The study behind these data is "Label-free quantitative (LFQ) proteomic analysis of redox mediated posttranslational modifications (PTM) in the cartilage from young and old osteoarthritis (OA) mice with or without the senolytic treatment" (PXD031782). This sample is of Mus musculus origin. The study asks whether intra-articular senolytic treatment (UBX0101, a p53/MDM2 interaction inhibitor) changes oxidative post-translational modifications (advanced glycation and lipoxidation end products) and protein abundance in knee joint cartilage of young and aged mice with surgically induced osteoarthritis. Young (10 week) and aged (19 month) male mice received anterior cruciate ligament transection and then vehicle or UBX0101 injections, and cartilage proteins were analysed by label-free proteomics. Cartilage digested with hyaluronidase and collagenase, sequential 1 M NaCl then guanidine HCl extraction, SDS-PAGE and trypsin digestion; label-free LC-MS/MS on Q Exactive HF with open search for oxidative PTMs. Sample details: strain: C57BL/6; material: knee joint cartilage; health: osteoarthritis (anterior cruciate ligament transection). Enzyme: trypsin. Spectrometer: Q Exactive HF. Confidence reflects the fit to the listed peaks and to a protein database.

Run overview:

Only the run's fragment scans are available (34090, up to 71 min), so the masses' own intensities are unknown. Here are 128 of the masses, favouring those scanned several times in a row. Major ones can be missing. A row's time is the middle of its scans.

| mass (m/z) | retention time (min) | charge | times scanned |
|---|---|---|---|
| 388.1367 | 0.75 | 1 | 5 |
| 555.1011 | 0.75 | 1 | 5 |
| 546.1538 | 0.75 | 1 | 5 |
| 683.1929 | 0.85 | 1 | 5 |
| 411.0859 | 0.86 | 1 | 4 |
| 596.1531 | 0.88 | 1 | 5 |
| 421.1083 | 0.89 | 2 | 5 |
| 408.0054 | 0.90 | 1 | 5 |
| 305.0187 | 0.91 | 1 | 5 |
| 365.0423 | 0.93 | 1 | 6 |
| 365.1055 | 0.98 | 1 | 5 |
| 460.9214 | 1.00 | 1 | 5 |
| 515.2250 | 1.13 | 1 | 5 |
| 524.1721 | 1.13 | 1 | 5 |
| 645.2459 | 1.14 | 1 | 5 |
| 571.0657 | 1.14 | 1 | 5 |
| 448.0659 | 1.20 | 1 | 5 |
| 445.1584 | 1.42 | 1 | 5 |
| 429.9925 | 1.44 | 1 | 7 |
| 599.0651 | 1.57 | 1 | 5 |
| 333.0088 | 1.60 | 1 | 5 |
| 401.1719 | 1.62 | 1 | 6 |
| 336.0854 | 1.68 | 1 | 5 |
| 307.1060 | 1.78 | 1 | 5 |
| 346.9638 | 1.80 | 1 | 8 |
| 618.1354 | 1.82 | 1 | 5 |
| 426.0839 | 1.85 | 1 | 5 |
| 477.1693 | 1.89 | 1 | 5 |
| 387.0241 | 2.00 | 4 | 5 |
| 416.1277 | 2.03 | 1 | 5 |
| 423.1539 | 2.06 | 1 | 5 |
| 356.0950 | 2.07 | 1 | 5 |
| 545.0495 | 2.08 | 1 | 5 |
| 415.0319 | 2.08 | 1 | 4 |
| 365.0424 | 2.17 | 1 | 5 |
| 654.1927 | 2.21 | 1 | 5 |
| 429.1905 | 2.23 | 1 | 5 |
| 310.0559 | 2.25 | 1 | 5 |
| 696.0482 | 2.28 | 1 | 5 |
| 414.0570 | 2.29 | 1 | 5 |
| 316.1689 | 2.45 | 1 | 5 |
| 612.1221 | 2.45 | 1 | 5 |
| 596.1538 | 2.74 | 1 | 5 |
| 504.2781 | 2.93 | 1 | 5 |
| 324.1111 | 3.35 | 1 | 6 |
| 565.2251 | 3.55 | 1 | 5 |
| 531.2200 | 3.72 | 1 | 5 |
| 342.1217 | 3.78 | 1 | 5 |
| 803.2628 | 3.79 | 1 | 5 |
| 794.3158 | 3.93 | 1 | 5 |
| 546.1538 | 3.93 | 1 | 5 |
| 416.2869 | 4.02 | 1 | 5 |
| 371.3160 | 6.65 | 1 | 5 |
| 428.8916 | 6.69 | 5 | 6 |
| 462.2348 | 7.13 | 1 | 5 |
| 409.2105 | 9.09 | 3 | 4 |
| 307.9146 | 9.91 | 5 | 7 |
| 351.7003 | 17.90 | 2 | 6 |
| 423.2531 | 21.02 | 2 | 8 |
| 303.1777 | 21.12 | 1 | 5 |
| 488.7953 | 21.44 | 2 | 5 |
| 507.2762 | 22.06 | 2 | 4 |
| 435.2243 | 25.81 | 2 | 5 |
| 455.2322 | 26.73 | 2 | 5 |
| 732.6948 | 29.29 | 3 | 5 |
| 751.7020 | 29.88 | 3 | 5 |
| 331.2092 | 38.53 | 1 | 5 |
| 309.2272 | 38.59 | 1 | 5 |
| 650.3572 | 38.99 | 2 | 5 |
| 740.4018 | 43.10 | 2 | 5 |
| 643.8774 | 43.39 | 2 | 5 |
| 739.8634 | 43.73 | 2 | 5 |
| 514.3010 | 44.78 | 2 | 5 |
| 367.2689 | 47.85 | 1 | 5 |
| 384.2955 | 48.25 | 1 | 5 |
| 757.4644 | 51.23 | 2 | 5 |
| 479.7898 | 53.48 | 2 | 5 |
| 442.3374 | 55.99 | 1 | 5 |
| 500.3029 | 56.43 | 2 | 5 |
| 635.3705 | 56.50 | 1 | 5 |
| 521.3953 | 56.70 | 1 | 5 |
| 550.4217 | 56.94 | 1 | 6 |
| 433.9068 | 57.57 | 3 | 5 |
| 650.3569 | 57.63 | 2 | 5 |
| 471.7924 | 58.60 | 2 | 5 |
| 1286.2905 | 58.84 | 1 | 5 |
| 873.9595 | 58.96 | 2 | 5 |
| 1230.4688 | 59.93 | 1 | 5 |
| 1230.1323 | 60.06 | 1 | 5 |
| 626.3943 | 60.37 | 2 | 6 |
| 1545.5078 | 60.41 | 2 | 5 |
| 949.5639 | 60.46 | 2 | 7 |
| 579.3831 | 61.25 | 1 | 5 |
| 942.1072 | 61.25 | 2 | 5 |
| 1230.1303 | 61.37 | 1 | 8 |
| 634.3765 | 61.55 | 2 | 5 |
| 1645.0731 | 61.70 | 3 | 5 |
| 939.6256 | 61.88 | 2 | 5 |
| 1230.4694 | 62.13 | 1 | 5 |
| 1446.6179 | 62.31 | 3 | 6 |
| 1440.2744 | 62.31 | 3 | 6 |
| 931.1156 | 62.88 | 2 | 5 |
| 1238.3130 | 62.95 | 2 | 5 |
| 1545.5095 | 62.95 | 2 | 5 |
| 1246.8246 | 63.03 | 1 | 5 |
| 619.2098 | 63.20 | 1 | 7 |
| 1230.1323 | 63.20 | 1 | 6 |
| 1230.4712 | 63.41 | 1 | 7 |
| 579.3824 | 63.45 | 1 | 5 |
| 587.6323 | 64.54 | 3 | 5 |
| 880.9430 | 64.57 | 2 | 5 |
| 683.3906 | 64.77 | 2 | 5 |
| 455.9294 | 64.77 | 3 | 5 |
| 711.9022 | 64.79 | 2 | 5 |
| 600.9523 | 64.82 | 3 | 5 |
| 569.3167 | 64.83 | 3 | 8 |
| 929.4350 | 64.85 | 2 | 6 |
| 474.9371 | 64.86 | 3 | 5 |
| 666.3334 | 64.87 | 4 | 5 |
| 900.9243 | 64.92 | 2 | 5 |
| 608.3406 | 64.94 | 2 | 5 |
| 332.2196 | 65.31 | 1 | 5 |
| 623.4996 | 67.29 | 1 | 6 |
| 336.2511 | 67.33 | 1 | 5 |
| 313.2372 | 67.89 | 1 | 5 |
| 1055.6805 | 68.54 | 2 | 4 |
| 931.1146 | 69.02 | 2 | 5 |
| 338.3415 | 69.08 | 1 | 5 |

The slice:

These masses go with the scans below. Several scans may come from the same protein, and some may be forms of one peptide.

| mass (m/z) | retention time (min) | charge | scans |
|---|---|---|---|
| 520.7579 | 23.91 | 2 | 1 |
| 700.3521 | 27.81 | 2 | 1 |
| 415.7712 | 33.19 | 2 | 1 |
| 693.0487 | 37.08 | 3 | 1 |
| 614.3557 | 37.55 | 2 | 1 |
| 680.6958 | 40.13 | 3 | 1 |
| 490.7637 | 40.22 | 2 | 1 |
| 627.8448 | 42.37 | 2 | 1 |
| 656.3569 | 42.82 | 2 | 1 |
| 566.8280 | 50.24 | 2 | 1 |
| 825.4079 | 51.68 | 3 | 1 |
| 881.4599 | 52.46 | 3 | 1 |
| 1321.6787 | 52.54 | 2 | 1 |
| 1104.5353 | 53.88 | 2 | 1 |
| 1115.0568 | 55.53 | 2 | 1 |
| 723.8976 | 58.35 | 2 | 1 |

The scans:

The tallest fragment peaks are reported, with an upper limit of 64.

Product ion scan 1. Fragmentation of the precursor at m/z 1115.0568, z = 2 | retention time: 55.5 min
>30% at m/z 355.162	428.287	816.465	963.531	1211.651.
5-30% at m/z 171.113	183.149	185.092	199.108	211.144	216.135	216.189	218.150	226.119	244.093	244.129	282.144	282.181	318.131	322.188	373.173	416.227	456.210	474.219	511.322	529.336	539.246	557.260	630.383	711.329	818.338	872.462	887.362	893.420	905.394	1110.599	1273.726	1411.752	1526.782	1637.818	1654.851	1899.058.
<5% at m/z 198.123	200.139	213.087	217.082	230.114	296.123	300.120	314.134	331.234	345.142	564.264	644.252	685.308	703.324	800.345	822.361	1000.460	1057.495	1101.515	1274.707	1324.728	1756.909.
Top candidate: [Carbamidomethyl]-VSETTQDSLTFFWTTPLAK [leaning, 65%] / anything else [doubtful, 35%]
Source protein: Tenascin (Tnc, Q80YX1), if the peptide is right
Fragment assignments: 171.113 = int. TP-CO, 183.149 = int. PL-CO, 199.108 = int. TP, 200.139 = y_2-H2O, 211.144 = int. PL, 216.135 = a_2, 217.082 = int. SE, 218.150 = y_2, 226.119 = b_2-H2O, 230.114 = int. TQ, 244.093 = int. QD, 244.129 = b_2, 282.181 = int. PLA, 300.120 = int. SET-H2O, 318.131 = int. SET, 331.234 = y_3, 345.142 = int. TQD, 355.162 = b_3-H2O, 373.173 = b_3, 428.287 = y_4, 456.210 = b_4-H2O, 474.219 = b_4, 511.322 = y_5-H2O, 529.336 = y_5, 557.260 = b_5-H2O, 630.383 = y_6, 685.308 = b_6-H2O, 703.324 = b_6, 800.345 = b_7-H2O, 816.465 = y_7, 905.394 = b_8, 963.531 = y_8, 1000.460 = b_9-H2O, 1101.515 = b_10-H2O, 1110.599 = y_9, 1211.651 = y_10, 1324.728 = y_11, 1411.752 = y_12, 1526.782 = y_13, 1637.818 = y_14-NH3, 1654.851 = y_14

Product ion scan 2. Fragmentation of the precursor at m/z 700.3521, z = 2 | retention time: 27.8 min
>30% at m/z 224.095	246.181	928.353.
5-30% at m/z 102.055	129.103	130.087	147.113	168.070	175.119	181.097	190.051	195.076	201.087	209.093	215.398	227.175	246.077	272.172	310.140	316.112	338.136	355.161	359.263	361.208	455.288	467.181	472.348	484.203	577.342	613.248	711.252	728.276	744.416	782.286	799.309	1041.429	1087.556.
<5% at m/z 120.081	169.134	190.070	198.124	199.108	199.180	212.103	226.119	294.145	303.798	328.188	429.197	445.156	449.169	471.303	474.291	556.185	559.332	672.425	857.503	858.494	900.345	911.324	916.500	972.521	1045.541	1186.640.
Top candidate: GAPEEHC[Carbamidomethyl]FLVLK [fairly confident, 85%] / anything else [doubtful, 15%]
Source protein: tRNA methyltransferase 13 (Trmt13, A0A0G2JDL0)
Fragment assignments: 102.055 = E immonium, 120.081 = F immonium, 129.103 = y_1-H2O, 130.087 = y_1-NH3, 147.113 = y_1, 198.124 = a_3, 226.119 = b_3, 355.161 = b_4, 359.263 = y_3, 472.348 = y_4, 484.203 = b_5, 916.500 = y_7, 928.353 = b_8, 1041.429 = b_9, 1045.541 = y_8

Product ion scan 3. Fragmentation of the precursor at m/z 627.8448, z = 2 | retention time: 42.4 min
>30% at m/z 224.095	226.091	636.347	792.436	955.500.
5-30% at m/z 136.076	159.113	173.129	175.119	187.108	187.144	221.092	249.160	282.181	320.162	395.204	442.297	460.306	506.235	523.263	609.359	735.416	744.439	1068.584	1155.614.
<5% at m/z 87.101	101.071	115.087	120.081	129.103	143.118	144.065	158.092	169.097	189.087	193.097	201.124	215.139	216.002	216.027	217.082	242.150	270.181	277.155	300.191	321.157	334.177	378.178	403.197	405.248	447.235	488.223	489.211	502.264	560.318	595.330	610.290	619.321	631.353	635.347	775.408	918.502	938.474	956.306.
Top candidate: VSIYGVIQGYR [confident, 99%]
Source protein: Tenascin (Tnc, Q80YX1)
Fragment assignments: 101.071 = Q immonium, 136.076 = Y immonium, 158.092 = y_1-NH3, 159.113 = a_2, 169.097 = b_2-H2O, 173.129 = int. SI-CO, 175.119 = y_1, 187.108 = b_2, 193.097 = int. YG-CO, 201.124 = int. SI, 221.092 = int. YG, 242.150 = int. IQ, 249.160 = int. IY-CO, 270.181 = int. GVI, 277.155 = int. IY, 282.181 = b_3-H2O, 300.191 = b_3, 320.162 = int. YGV, 321.157 = y_2-NH3, 334.177 = int. IYG, 378.178 = y_3-NH3, 395.204 = y_3, 502.264 = b_5-H2O, 506.235 = y_4-NH3, 523.263 = y_4, 636.347 = y_5, 735.416 = y_6, 775.408 = y_7-NH3, 792.436 = y_7, 938.474 = y_8-NH3, 955.500 = y_8, 1068.584 = y_9, 1155.614 = y_10

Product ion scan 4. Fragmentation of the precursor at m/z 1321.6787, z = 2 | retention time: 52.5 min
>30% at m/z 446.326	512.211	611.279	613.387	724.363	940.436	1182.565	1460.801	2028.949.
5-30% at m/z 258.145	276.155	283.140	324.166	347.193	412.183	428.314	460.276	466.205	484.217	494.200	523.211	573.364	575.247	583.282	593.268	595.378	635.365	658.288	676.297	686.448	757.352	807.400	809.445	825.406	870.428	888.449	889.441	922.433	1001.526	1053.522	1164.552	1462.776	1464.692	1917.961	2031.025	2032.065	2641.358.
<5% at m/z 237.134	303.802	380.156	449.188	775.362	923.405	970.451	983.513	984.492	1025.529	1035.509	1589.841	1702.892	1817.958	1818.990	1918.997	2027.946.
Top candidate: DATSHVLTDLEPGQEYTVLLIAEK [confident, 99%]
Source protein: Tenascin (Tnc, Q80YX1)
Fragment assignments: 237.134 = int. HV, 258.145 = y_2-H2O, 276.155 = y_2, 283.140 = int. PGQ, 324.166 = int. SHV, 347.193 = y_3, 412.183 = int. EPGQ, 460.276 = y_4, 484.217 = a_5, 494.200 = b_5-H2O, 512.211 = b_5, 573.364 = y_5, 575.247 = int. PGQEY, 583.282 = a_6, 593.268 = b_6-H2O, 611.279 = b_6, 676.297 = int. PGQEYT, 686.448 = y_6, 724.363 = b_7, 807.400 = b_8-H2O, 825.406 = b_8, 922.433 = b_9-H2O, 940.436 = b_9, 970.451 = b_18-NH3 2+, 1025.529 = a_10, 1035.509 = b_19 2+, 1053.522 = b_10, 1164.552 = b_11-H2O, 1182.565 = b_11, 1460.801 = y_13, 1464.692 = b_14, 1589.841 = y_14, 1817.958 = y_16, 1918.997 = y_17, 2032.065 = y_18

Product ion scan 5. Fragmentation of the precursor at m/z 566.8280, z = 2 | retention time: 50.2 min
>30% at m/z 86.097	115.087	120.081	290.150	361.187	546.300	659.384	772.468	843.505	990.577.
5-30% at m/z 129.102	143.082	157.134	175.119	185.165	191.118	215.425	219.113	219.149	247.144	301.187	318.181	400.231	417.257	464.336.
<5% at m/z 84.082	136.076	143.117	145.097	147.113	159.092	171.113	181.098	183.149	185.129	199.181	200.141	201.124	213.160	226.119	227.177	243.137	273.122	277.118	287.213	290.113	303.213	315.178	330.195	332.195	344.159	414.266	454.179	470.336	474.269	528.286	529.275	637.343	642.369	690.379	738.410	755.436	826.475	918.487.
Top candidate: [Carbamyl]-VFAILENKR [fairly confident, 85%] / anything else [doubtful, 15%]
Source protein: Tenascin (Tnc, Q80YX1)
Fragment assignments: 84.082 = K-NH3 immonium, 86.097 = L/I immonium, 115.087 = a_1, 120.081 = F immonium, 143.082 = b_1, 157.134 = int. AI-CO, 175.119 = y_1, 185.129 = int. AI, 191.118 = int. FA-CO, 199.181 = int. IL-CO, 219.113 = int. FA, 227.177 = int. IL, 290.150 = b_2, 303.213 = y_2, 330.195 = y_5 2+, 332.195 = int. FAI, 361.187 = b_3, 400.231 = y_3-NH3, 417.257 = y_3, 474.269 = b_4, 528.286 = y_4-H2O, 529.275 = y_4-NH3, 546.300 = y_4, 659.384 = y_5, 755.436 = y_6-NH3, 772.468 = y_6, 826.475 = y_7-NH3, 843.505 = y_7, 990.577 = y_8

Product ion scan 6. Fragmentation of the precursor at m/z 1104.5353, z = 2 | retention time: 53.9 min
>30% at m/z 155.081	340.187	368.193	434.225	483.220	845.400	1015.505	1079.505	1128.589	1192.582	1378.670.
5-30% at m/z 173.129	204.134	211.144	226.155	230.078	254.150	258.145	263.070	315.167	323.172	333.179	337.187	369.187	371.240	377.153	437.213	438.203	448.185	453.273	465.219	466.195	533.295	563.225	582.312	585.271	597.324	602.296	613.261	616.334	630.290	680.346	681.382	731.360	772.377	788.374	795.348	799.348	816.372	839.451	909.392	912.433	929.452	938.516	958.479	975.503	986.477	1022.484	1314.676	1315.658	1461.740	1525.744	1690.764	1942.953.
Top candidate: SLPGVNDFWLGINDM[Oxidation]VTEGK [confident, 99%]
Source protein: C-type lectin domain family 3 member A (Clec3a, Q9EPW4)
Fragment assignments: 173.129 = a_2, 204.134 = y_2, 254.150 = int. PGV, 315.167 = y_3-H2O, 333.179 = y_3, 337.187 = b_4-H2O, 368.193 = int. PGVN, 434.225 = y_4, 483.220 = int. PGVND, 533.295 = y_5, 563.225 = int. NDFW, 616.334 = y_6-CH4SO, 630.290 = int. PGVNDF, 731.360 = y_7-CH4SO, 795.348 = y_7, 845.400 = y_8-CH4SO, 909.392 = y_8, 958.479 = y_9-CH4SO, 1015.505 = y_10-CH4SO, 1022.484 = y_9, 1079.505 = y_10, 1128.589 = y_11-CH4SO, 1192.582 = y_11, 1314.676 = y_12-CH4SO, 1378.670 = y_12, 1461.740 = y_13-CH4SO, 1525.744 = y_13

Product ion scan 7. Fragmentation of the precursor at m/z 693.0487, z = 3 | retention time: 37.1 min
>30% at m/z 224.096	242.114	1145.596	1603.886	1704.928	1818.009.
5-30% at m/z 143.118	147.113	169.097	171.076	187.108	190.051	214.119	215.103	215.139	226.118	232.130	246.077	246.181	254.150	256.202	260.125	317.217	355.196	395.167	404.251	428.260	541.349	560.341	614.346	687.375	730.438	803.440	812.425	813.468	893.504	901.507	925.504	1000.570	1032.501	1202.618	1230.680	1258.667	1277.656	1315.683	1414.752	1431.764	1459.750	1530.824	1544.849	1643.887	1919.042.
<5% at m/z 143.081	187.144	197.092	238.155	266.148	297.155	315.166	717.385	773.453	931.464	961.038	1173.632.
Top candidate: [Carbamidomethyl]-TTLTGLRPGTEYGIGVSAVK [fairly confident, 90%]
Source protein: Tenascin (Tnc, Q80YX1)
Fragment assignments: 147.113 = y_1, 169.097 = int. VS-H2O, 187.108 = int. VS, 187.144 = int. TL-CO, 215.139 = int. TL, 232.130 = a_2, 242.114 = b_2-H2O, 246.181 = y_2, 260.125 = b_2, 315.166 = int. GVSA, 317.217 = y_3, 355.196 = b_3-H2O, 404.251 = y_4, 428.260 = int. TGLR, 560.341 = y_6, 687.375 = parent-NH3 3+, 717.385 = y_14 2+, 730.438 = y_8, 893.504 = y_9, 1277.656 = y_13, 1603.886 = y_16, 1704.928 = y_17, 1818.009 = y_18, 1919.042 = y_19

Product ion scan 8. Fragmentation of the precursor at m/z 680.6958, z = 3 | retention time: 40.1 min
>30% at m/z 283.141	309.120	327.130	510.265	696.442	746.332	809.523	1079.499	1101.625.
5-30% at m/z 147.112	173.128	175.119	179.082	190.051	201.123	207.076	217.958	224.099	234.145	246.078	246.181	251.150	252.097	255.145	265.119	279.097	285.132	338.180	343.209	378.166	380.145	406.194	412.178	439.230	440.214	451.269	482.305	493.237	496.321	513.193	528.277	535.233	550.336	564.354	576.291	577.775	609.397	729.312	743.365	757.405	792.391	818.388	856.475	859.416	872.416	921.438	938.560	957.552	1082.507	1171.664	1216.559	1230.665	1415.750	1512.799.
Top candidate: none found

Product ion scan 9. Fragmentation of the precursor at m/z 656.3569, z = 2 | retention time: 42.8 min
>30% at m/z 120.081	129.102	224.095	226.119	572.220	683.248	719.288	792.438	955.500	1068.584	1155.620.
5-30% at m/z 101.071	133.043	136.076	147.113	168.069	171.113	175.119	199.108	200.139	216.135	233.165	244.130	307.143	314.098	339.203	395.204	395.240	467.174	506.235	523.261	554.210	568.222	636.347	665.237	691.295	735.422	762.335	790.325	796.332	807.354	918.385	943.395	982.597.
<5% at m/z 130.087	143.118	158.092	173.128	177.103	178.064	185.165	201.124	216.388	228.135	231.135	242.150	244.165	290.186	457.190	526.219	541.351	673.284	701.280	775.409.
Against scan 3, this peptide measures about 57.02 Da heavier. The peaks in common include that scan's y_3, y_4, y_5, y_6, y_7, y_8, y_9 and y_10. Moved by the same mass: that scan's b_2 to 244.130.
Top candidate: [Carbamidomethyl]-VSIYGVIQGYR [fairly confident, 85%] / anything else [doubtful, 15%]
Source protein: Tenascin (Tnc, Q80YX1)
Fragment assignments: 101.071 = Q immonium, 129.102 = a_1, 136.076 = Y immonium, 158.092 = y_1-NH3, 173.128 = int. SI-CO, 175.119 = y_1, 201.124 = int. SI, 216.135 = a_2, 226.119 = b_2-H2O, 242.150 = int. IQ, 244.130 = b_2, 339.203 = b_3-H2O, 395.204 = y_3, 506.235 = y_4-NH3, 523.261 = y_4, 636.347 = y_5, 735.422 = y_6, 775.409 = y_7-NH3, 792.438 = y_7, 955.500 = y_8, 1068.584 = y_9, 1155.620 = y_10

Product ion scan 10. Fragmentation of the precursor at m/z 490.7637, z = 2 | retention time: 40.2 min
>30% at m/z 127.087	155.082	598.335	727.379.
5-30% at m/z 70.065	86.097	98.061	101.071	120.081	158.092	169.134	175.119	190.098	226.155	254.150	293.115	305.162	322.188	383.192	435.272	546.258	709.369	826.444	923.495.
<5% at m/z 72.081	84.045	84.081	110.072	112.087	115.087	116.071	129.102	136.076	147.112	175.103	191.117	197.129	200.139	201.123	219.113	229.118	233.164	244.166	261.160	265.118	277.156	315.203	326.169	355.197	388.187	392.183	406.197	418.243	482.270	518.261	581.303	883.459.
Top candidate: PGVEYFIR [fairly confident, 95%]
Source protein: Tenascin (Tnc, Q80YX1)
Fragment assignments: 70.065 = P immonium, 72.081 = V immonium, 84.045 = E-H2O immonium, 86.097 = L/I immonium, 112.087 = R-NH3 immonium, 120.081 = F immonium, 127.087 = a_2, 136.076 = Y immonium, 155.082 = b_2, 158.092 = y_1-NH3, 175.119 = y_1, 201.123 = int. VE-CO, 226.155 = a_3, 229.118 = int. VE, 233.164 = int. FI-CO, 254.150 = b_3, 261.160 = int. FI, 265.118 = int. EY-CO, 293.115 = int. EY, 355.197 = a_4, 383.192 = b_4, 392.183 = int. VEY, 418.243 = y_3-NH3, 435.272 = y_3, 518.261 = a_5, 546.258 = b_5, 581.303 = y_4-NH3, 598.335 = y_4, 709.369 = y_5-H2O, 727.379 = y_5, 826.444 = y_6

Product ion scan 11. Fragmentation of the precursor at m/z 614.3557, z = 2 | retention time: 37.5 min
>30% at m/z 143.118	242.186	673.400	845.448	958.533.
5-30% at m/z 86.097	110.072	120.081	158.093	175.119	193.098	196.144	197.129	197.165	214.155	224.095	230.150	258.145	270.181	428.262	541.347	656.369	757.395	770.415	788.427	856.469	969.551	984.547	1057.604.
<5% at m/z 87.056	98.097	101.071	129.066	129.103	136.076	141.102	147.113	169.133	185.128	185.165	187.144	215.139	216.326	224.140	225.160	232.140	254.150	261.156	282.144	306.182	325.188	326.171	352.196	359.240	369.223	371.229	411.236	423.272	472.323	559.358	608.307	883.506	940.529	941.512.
Top candidate: [Carbamidomethyl]-LVLGDNSLAIR [fairly confident, 85%] / anything else [doubtful, 15%]
Source protein: Aspartate aminotransferase, cytoplasmic (Got1, P05201)
Fragment assignments: 86.097 = L/I immonium, 87.056 = N immonium, 143.118 = a_1, 158.093 = y_1-NH3, 175.119 = y_1, 185.128 = int. LA, 242.186 = a_2, 270.181 = b_2, 359.240 = y_3, 472.323 = y_4, 541.347 = y_5-H2O, 559.358 = y_5, 656.369 = y_6-NH3, 673.400 = y_6, 770.415 = y_7-H2O, 788.427 = y_7, 845.448 = y_8, 941.512 = y_9-NH3, 958.533 = y_9, 1057.604 = y_10

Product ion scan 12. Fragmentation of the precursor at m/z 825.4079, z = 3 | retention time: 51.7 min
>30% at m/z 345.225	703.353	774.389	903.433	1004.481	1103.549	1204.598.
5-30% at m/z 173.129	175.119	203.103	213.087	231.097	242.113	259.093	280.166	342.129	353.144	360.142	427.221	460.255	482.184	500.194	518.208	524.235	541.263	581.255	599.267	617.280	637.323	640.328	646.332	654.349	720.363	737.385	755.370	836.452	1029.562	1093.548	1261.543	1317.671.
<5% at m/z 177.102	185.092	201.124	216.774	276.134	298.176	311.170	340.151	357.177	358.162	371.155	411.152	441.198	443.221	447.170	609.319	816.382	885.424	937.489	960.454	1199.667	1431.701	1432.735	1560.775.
Top candidate: ASTEEVPSLENLTVTEAGWDGLR [confident, 99%]
Source protein: Tenascin (Tnc, Q80YX1)
Fragment assignments: 173.129 = int. SL-CO, 175.119 = y_1, 185.092 = int. PS, 201.124 = int. SL, 203.103 = int. TE-CO, 213.087 = int. TE-H2O, 231.097 = int. TE, 242.113 = b_3-H2O, 259.093 = int. EE, 280.166 = int. PSL-H2O, 298.176 = int. PSL, 340.151 = int. EEV-H2O, 342.129 = int. TEE-H2O, 345.225 = y_3, 357.177 = int. LEN, 358.162 = int. EEV, 360.142 = int. TEE, 371.155 = b_4-H2O, 427.221 = int. PSLE, 443.221 = y_4-NH3, 447.170 = int. STEE, 460.255 = y_4, 500.194 = b_5-H2O, 518.208 = b_5, 541.263 = int. PSLEN, 599.267 = b_6-H2O, 617.280 = b_6, 646.332 = y_5, 654.349 = int. PSLENL, 703.353 = y_6, 774.389 = y_7, 885.424 = y_8-H2O, 903.433 = y_8, 1004.481 = y_9, 1103.549 = y_10, 1204.598 = y_11, 1317.671 = y_12, 1560.775 = y_14

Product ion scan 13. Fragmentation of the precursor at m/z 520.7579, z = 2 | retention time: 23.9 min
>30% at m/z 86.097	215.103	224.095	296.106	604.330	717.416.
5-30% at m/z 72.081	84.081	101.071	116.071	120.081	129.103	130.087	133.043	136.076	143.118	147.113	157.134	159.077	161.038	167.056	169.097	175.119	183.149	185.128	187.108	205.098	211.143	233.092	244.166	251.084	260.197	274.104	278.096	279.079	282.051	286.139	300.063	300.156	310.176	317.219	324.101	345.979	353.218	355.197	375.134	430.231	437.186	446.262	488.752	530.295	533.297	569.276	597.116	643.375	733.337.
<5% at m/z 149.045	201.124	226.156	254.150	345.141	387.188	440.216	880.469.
Top candidate: C[Carbamidomethyl]YLASEGLK [confident, 99%]
Source protein: C-type lectin domain family 3 member A (Clec3a, Q9EPW4)
Fragment assignments: 84.081 = K-NH3 immonium, 86.097 = L/I immonium, 129.103 = y_1-H2O, 130.087 = y_1-NH3, 133.043 = a_1, 136.076 = Y immonium, 147.113 = y_1, 157.134 = int. LA-CO, 159.077 = int. AS, 185.128 = int. LA, 260.197 = y_2, 274.104 = int. SEG, 296.106 = a_2, 300.156 = int. EGL, 317.219 = y_3, 324.101 = b_2, 345.141 = int. ASEG, 387.188 = int. SEGL, 437.186 = b_3, 446.262 = y_4, 533.297 = y_5, 604.330 = y_6, 717.416 = y_7, 880.469 = y_8

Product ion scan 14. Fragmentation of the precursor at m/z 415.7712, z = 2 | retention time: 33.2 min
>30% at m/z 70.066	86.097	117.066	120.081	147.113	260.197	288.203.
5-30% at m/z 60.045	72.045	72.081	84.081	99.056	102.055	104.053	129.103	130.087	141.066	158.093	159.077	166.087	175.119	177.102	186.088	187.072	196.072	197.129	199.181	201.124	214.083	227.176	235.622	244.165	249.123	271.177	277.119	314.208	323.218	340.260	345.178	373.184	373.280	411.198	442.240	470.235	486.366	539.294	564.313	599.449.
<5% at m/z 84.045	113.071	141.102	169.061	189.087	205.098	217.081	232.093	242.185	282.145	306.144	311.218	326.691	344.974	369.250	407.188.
Top candidate: [Carbamidomethyl]-SSLIILK [leaning, 70%] / anything else [doubtful, 30%]
Source protein: Proteasome subunit alpha type-5 (Psma5, Q9Z2U1), if the peptide is right
Fragment assignments: 60.045 = S immonium, 84.081 = K-NH3 immonium, 86.097 = L/I immonium, 117.066 = a_1, 129.103 = y_1-H2O, 130.087 = y_1-NH3, 147.113 = y_1, 214.083 = b_2-H2O, 232.093 = b_2, 242.185 = y_2-H2O, 260.197 = y_2, 314.208 = int. SLI, 340.260 = int. LII, 345.178 = b_3, 373.280 = y_3, 486.366 = y_4, 599.449 = y_5

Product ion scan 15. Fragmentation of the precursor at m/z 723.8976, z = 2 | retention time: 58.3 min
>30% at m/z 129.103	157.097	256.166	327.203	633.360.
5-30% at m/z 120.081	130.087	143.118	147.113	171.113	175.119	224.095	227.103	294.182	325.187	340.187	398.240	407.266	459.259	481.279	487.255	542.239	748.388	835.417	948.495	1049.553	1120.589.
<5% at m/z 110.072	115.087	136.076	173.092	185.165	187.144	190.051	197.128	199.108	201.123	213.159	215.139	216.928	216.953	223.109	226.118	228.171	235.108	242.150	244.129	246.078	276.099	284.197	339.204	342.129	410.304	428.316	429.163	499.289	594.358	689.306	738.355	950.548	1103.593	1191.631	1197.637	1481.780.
Top candidate: [Carbamyl]-IVAATLSDPELFK [fairly confident, 90%]
Source protein: Aspartate aminotransferase, cytoplasmic (Got1, P05201)
Fragment assignments: 120.081 = F immonium, 129.103 = a_1, 130.087 = y_1-NH3, 143.118 = int. VA-CO, 147.113 = y_1, 157.097 = b_1, 171.113 = int. VA, 173.092 = int. AT, 187.144 = int. TL-CO, 197.128 = int. TL-H2O, 199.108 = int. PE-CO, 201.123 = int. LS, 215.139 = int. TL, 226.118 = int. AAT-H2O, 227.103 = int. PE, 228.171 = a_2, 242.150 = int. VAA, 244.129 = int. AAT, 256.166 = b_2, 294.182 = y_2, 327.203 = b_3, 340.187 = int. PEL, 342.129 = int. DPE, 398.240 = b_4, 407.266 = y_3, 429.163 = int. SDPE, 481.279 = b_5-H2O, 487.255 = int. PELF, 499.289 = b_5, 594.358 = b_6-H2O, 633.360 = y_5, 748.388 = y_6, 835.417 = y_7, 1049.553 = y_9, 1120.589 = y_10, 1191.631 = y_11

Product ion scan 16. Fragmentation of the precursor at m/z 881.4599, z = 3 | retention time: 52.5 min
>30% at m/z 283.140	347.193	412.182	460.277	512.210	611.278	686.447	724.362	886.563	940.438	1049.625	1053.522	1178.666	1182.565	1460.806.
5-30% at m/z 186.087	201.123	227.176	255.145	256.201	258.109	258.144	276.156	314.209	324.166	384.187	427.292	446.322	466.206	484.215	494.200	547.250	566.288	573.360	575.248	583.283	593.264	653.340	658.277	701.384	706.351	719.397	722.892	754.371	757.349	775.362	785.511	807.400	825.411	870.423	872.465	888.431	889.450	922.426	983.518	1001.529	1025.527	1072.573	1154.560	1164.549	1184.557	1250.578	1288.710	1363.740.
Same neutral mass as scan 4, in a different charge state and at about the same time. The peaks in common include that scan's b_10, b_11, y_2, y_3, y_4, y_5, y_6 and y_13.
Top candidate: DATSHVLTDLEPGQEYTVLLIAEK [confident, 99%]
Source protein: Tenascin (Tnc, Q80YX1)
Fragment assignments: 186.087 = int. GQ, 201.123 = int. TV, 227.176 = int. LL, 258.109 = int. QE, 258.144 = y_2-H2O, 276.156 = y_2, 283.140 = int. PGQ, 314.209 = int. VLT, 324.166 = int. SHV, 347.193 = y_3, 412.182 = int. EPGQ, 427.292 = int. TVLL, 460.277 = y_4, 484.215 = a_5, 494.200 = b_5-H2O, 512.210 = b_5, 573.360 = y_5, 575.248 = int. PGQEY, 583.283 = a_6, 593.264 = b_6-H2O, 611.278 = b_6, 686.447 = y_6, 706.351 = b_7-H2O, 724.362 = b_7, 785.511 = y_7, 807.400 = b_8-H2O, 825.411 = b_8, 886.563 = y_8, 922.426 = b_9-H2O, 940.438 = b_9, 1025.527 = a_10, 1049.625 = y_9, 1053.522 = b_10, 1164.549 = b_11-H2O, 1178.666 = y_10, 1182.565 = b_11, 1288.710 = y_11-H2O, 1363.740 = y_12, 1460.806 = y_13

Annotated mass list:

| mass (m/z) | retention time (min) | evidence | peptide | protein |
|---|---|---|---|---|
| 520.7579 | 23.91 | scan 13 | C[Carbamidomethyl]YLASEGLK | Clec3a |
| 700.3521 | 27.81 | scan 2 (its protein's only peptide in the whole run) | GAPEEHC[Carbamidomethyl]FLVLK | Trmt13 (rests on one peptide) |
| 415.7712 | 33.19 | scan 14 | [Carbamidomethyl]-SSLIILK (uncertain) | Psma5, if the peptide is right |
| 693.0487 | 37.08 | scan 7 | [Carbamidomethyl]-TTLTGLRPGTEYGIGVSAVK | Tnc |
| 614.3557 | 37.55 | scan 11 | [Carbamidomethyl]-LVLGDNSLAIR | Got1 |
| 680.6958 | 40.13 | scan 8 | no label | - |
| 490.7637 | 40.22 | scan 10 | PGVEYFIR | Tnc |
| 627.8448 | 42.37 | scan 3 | VSIYGVIQGYR | Tnc |
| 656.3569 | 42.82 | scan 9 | [Carbamidomethyl]-VSIYGVIQGYR | Tnc |
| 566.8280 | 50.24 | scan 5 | [Carbamyl]-VFAILENKR | Tnc |
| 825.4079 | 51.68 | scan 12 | ASTEEVPSLENLTVTEAGWDGLR | Tnc |
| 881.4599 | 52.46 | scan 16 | DATSHVLTDLEPGQEYTVLLIAEK | Tnc |
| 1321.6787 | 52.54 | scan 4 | DATSHVLTDLEPGQEYTVLLIAEK | Tnc |
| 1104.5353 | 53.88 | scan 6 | SLPGVNDFWLGINDM[Oxidation]VTEGK | Clec3a |
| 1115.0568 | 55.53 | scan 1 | [Carbamidomethyl]-VSETTQDSLTFFWTTPLAK (uncertain) | Tnc, if the peptide is right |
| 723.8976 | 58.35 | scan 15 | [Carbamyl]-IVAATLSDPELFK | Got1 |

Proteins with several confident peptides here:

- Scans 3, 4, 5, 7, 9, 10, 12 and 16: 6 peptides of Tenascin (Tnc, Q80YX1). These scans cover residues 684-700, 950-969, 1034-1057, 1069-1091 and 1324-1334 of its 2110 residues. Scan 1 may belong here too.
- Scans 6 and 13: 2 peptides of C-type lectin domain family 3 member A (Clec3a, Q9EPW4). These scans cover residues 78-86 and 121-140 of its 196 residues.
- Scans 11 and 15: 2 peptides of Aspartate aminotransferase, cytoplasmic (Got1, P05201). These scans cover residues 87-97 and 306-318 of its 413 residues.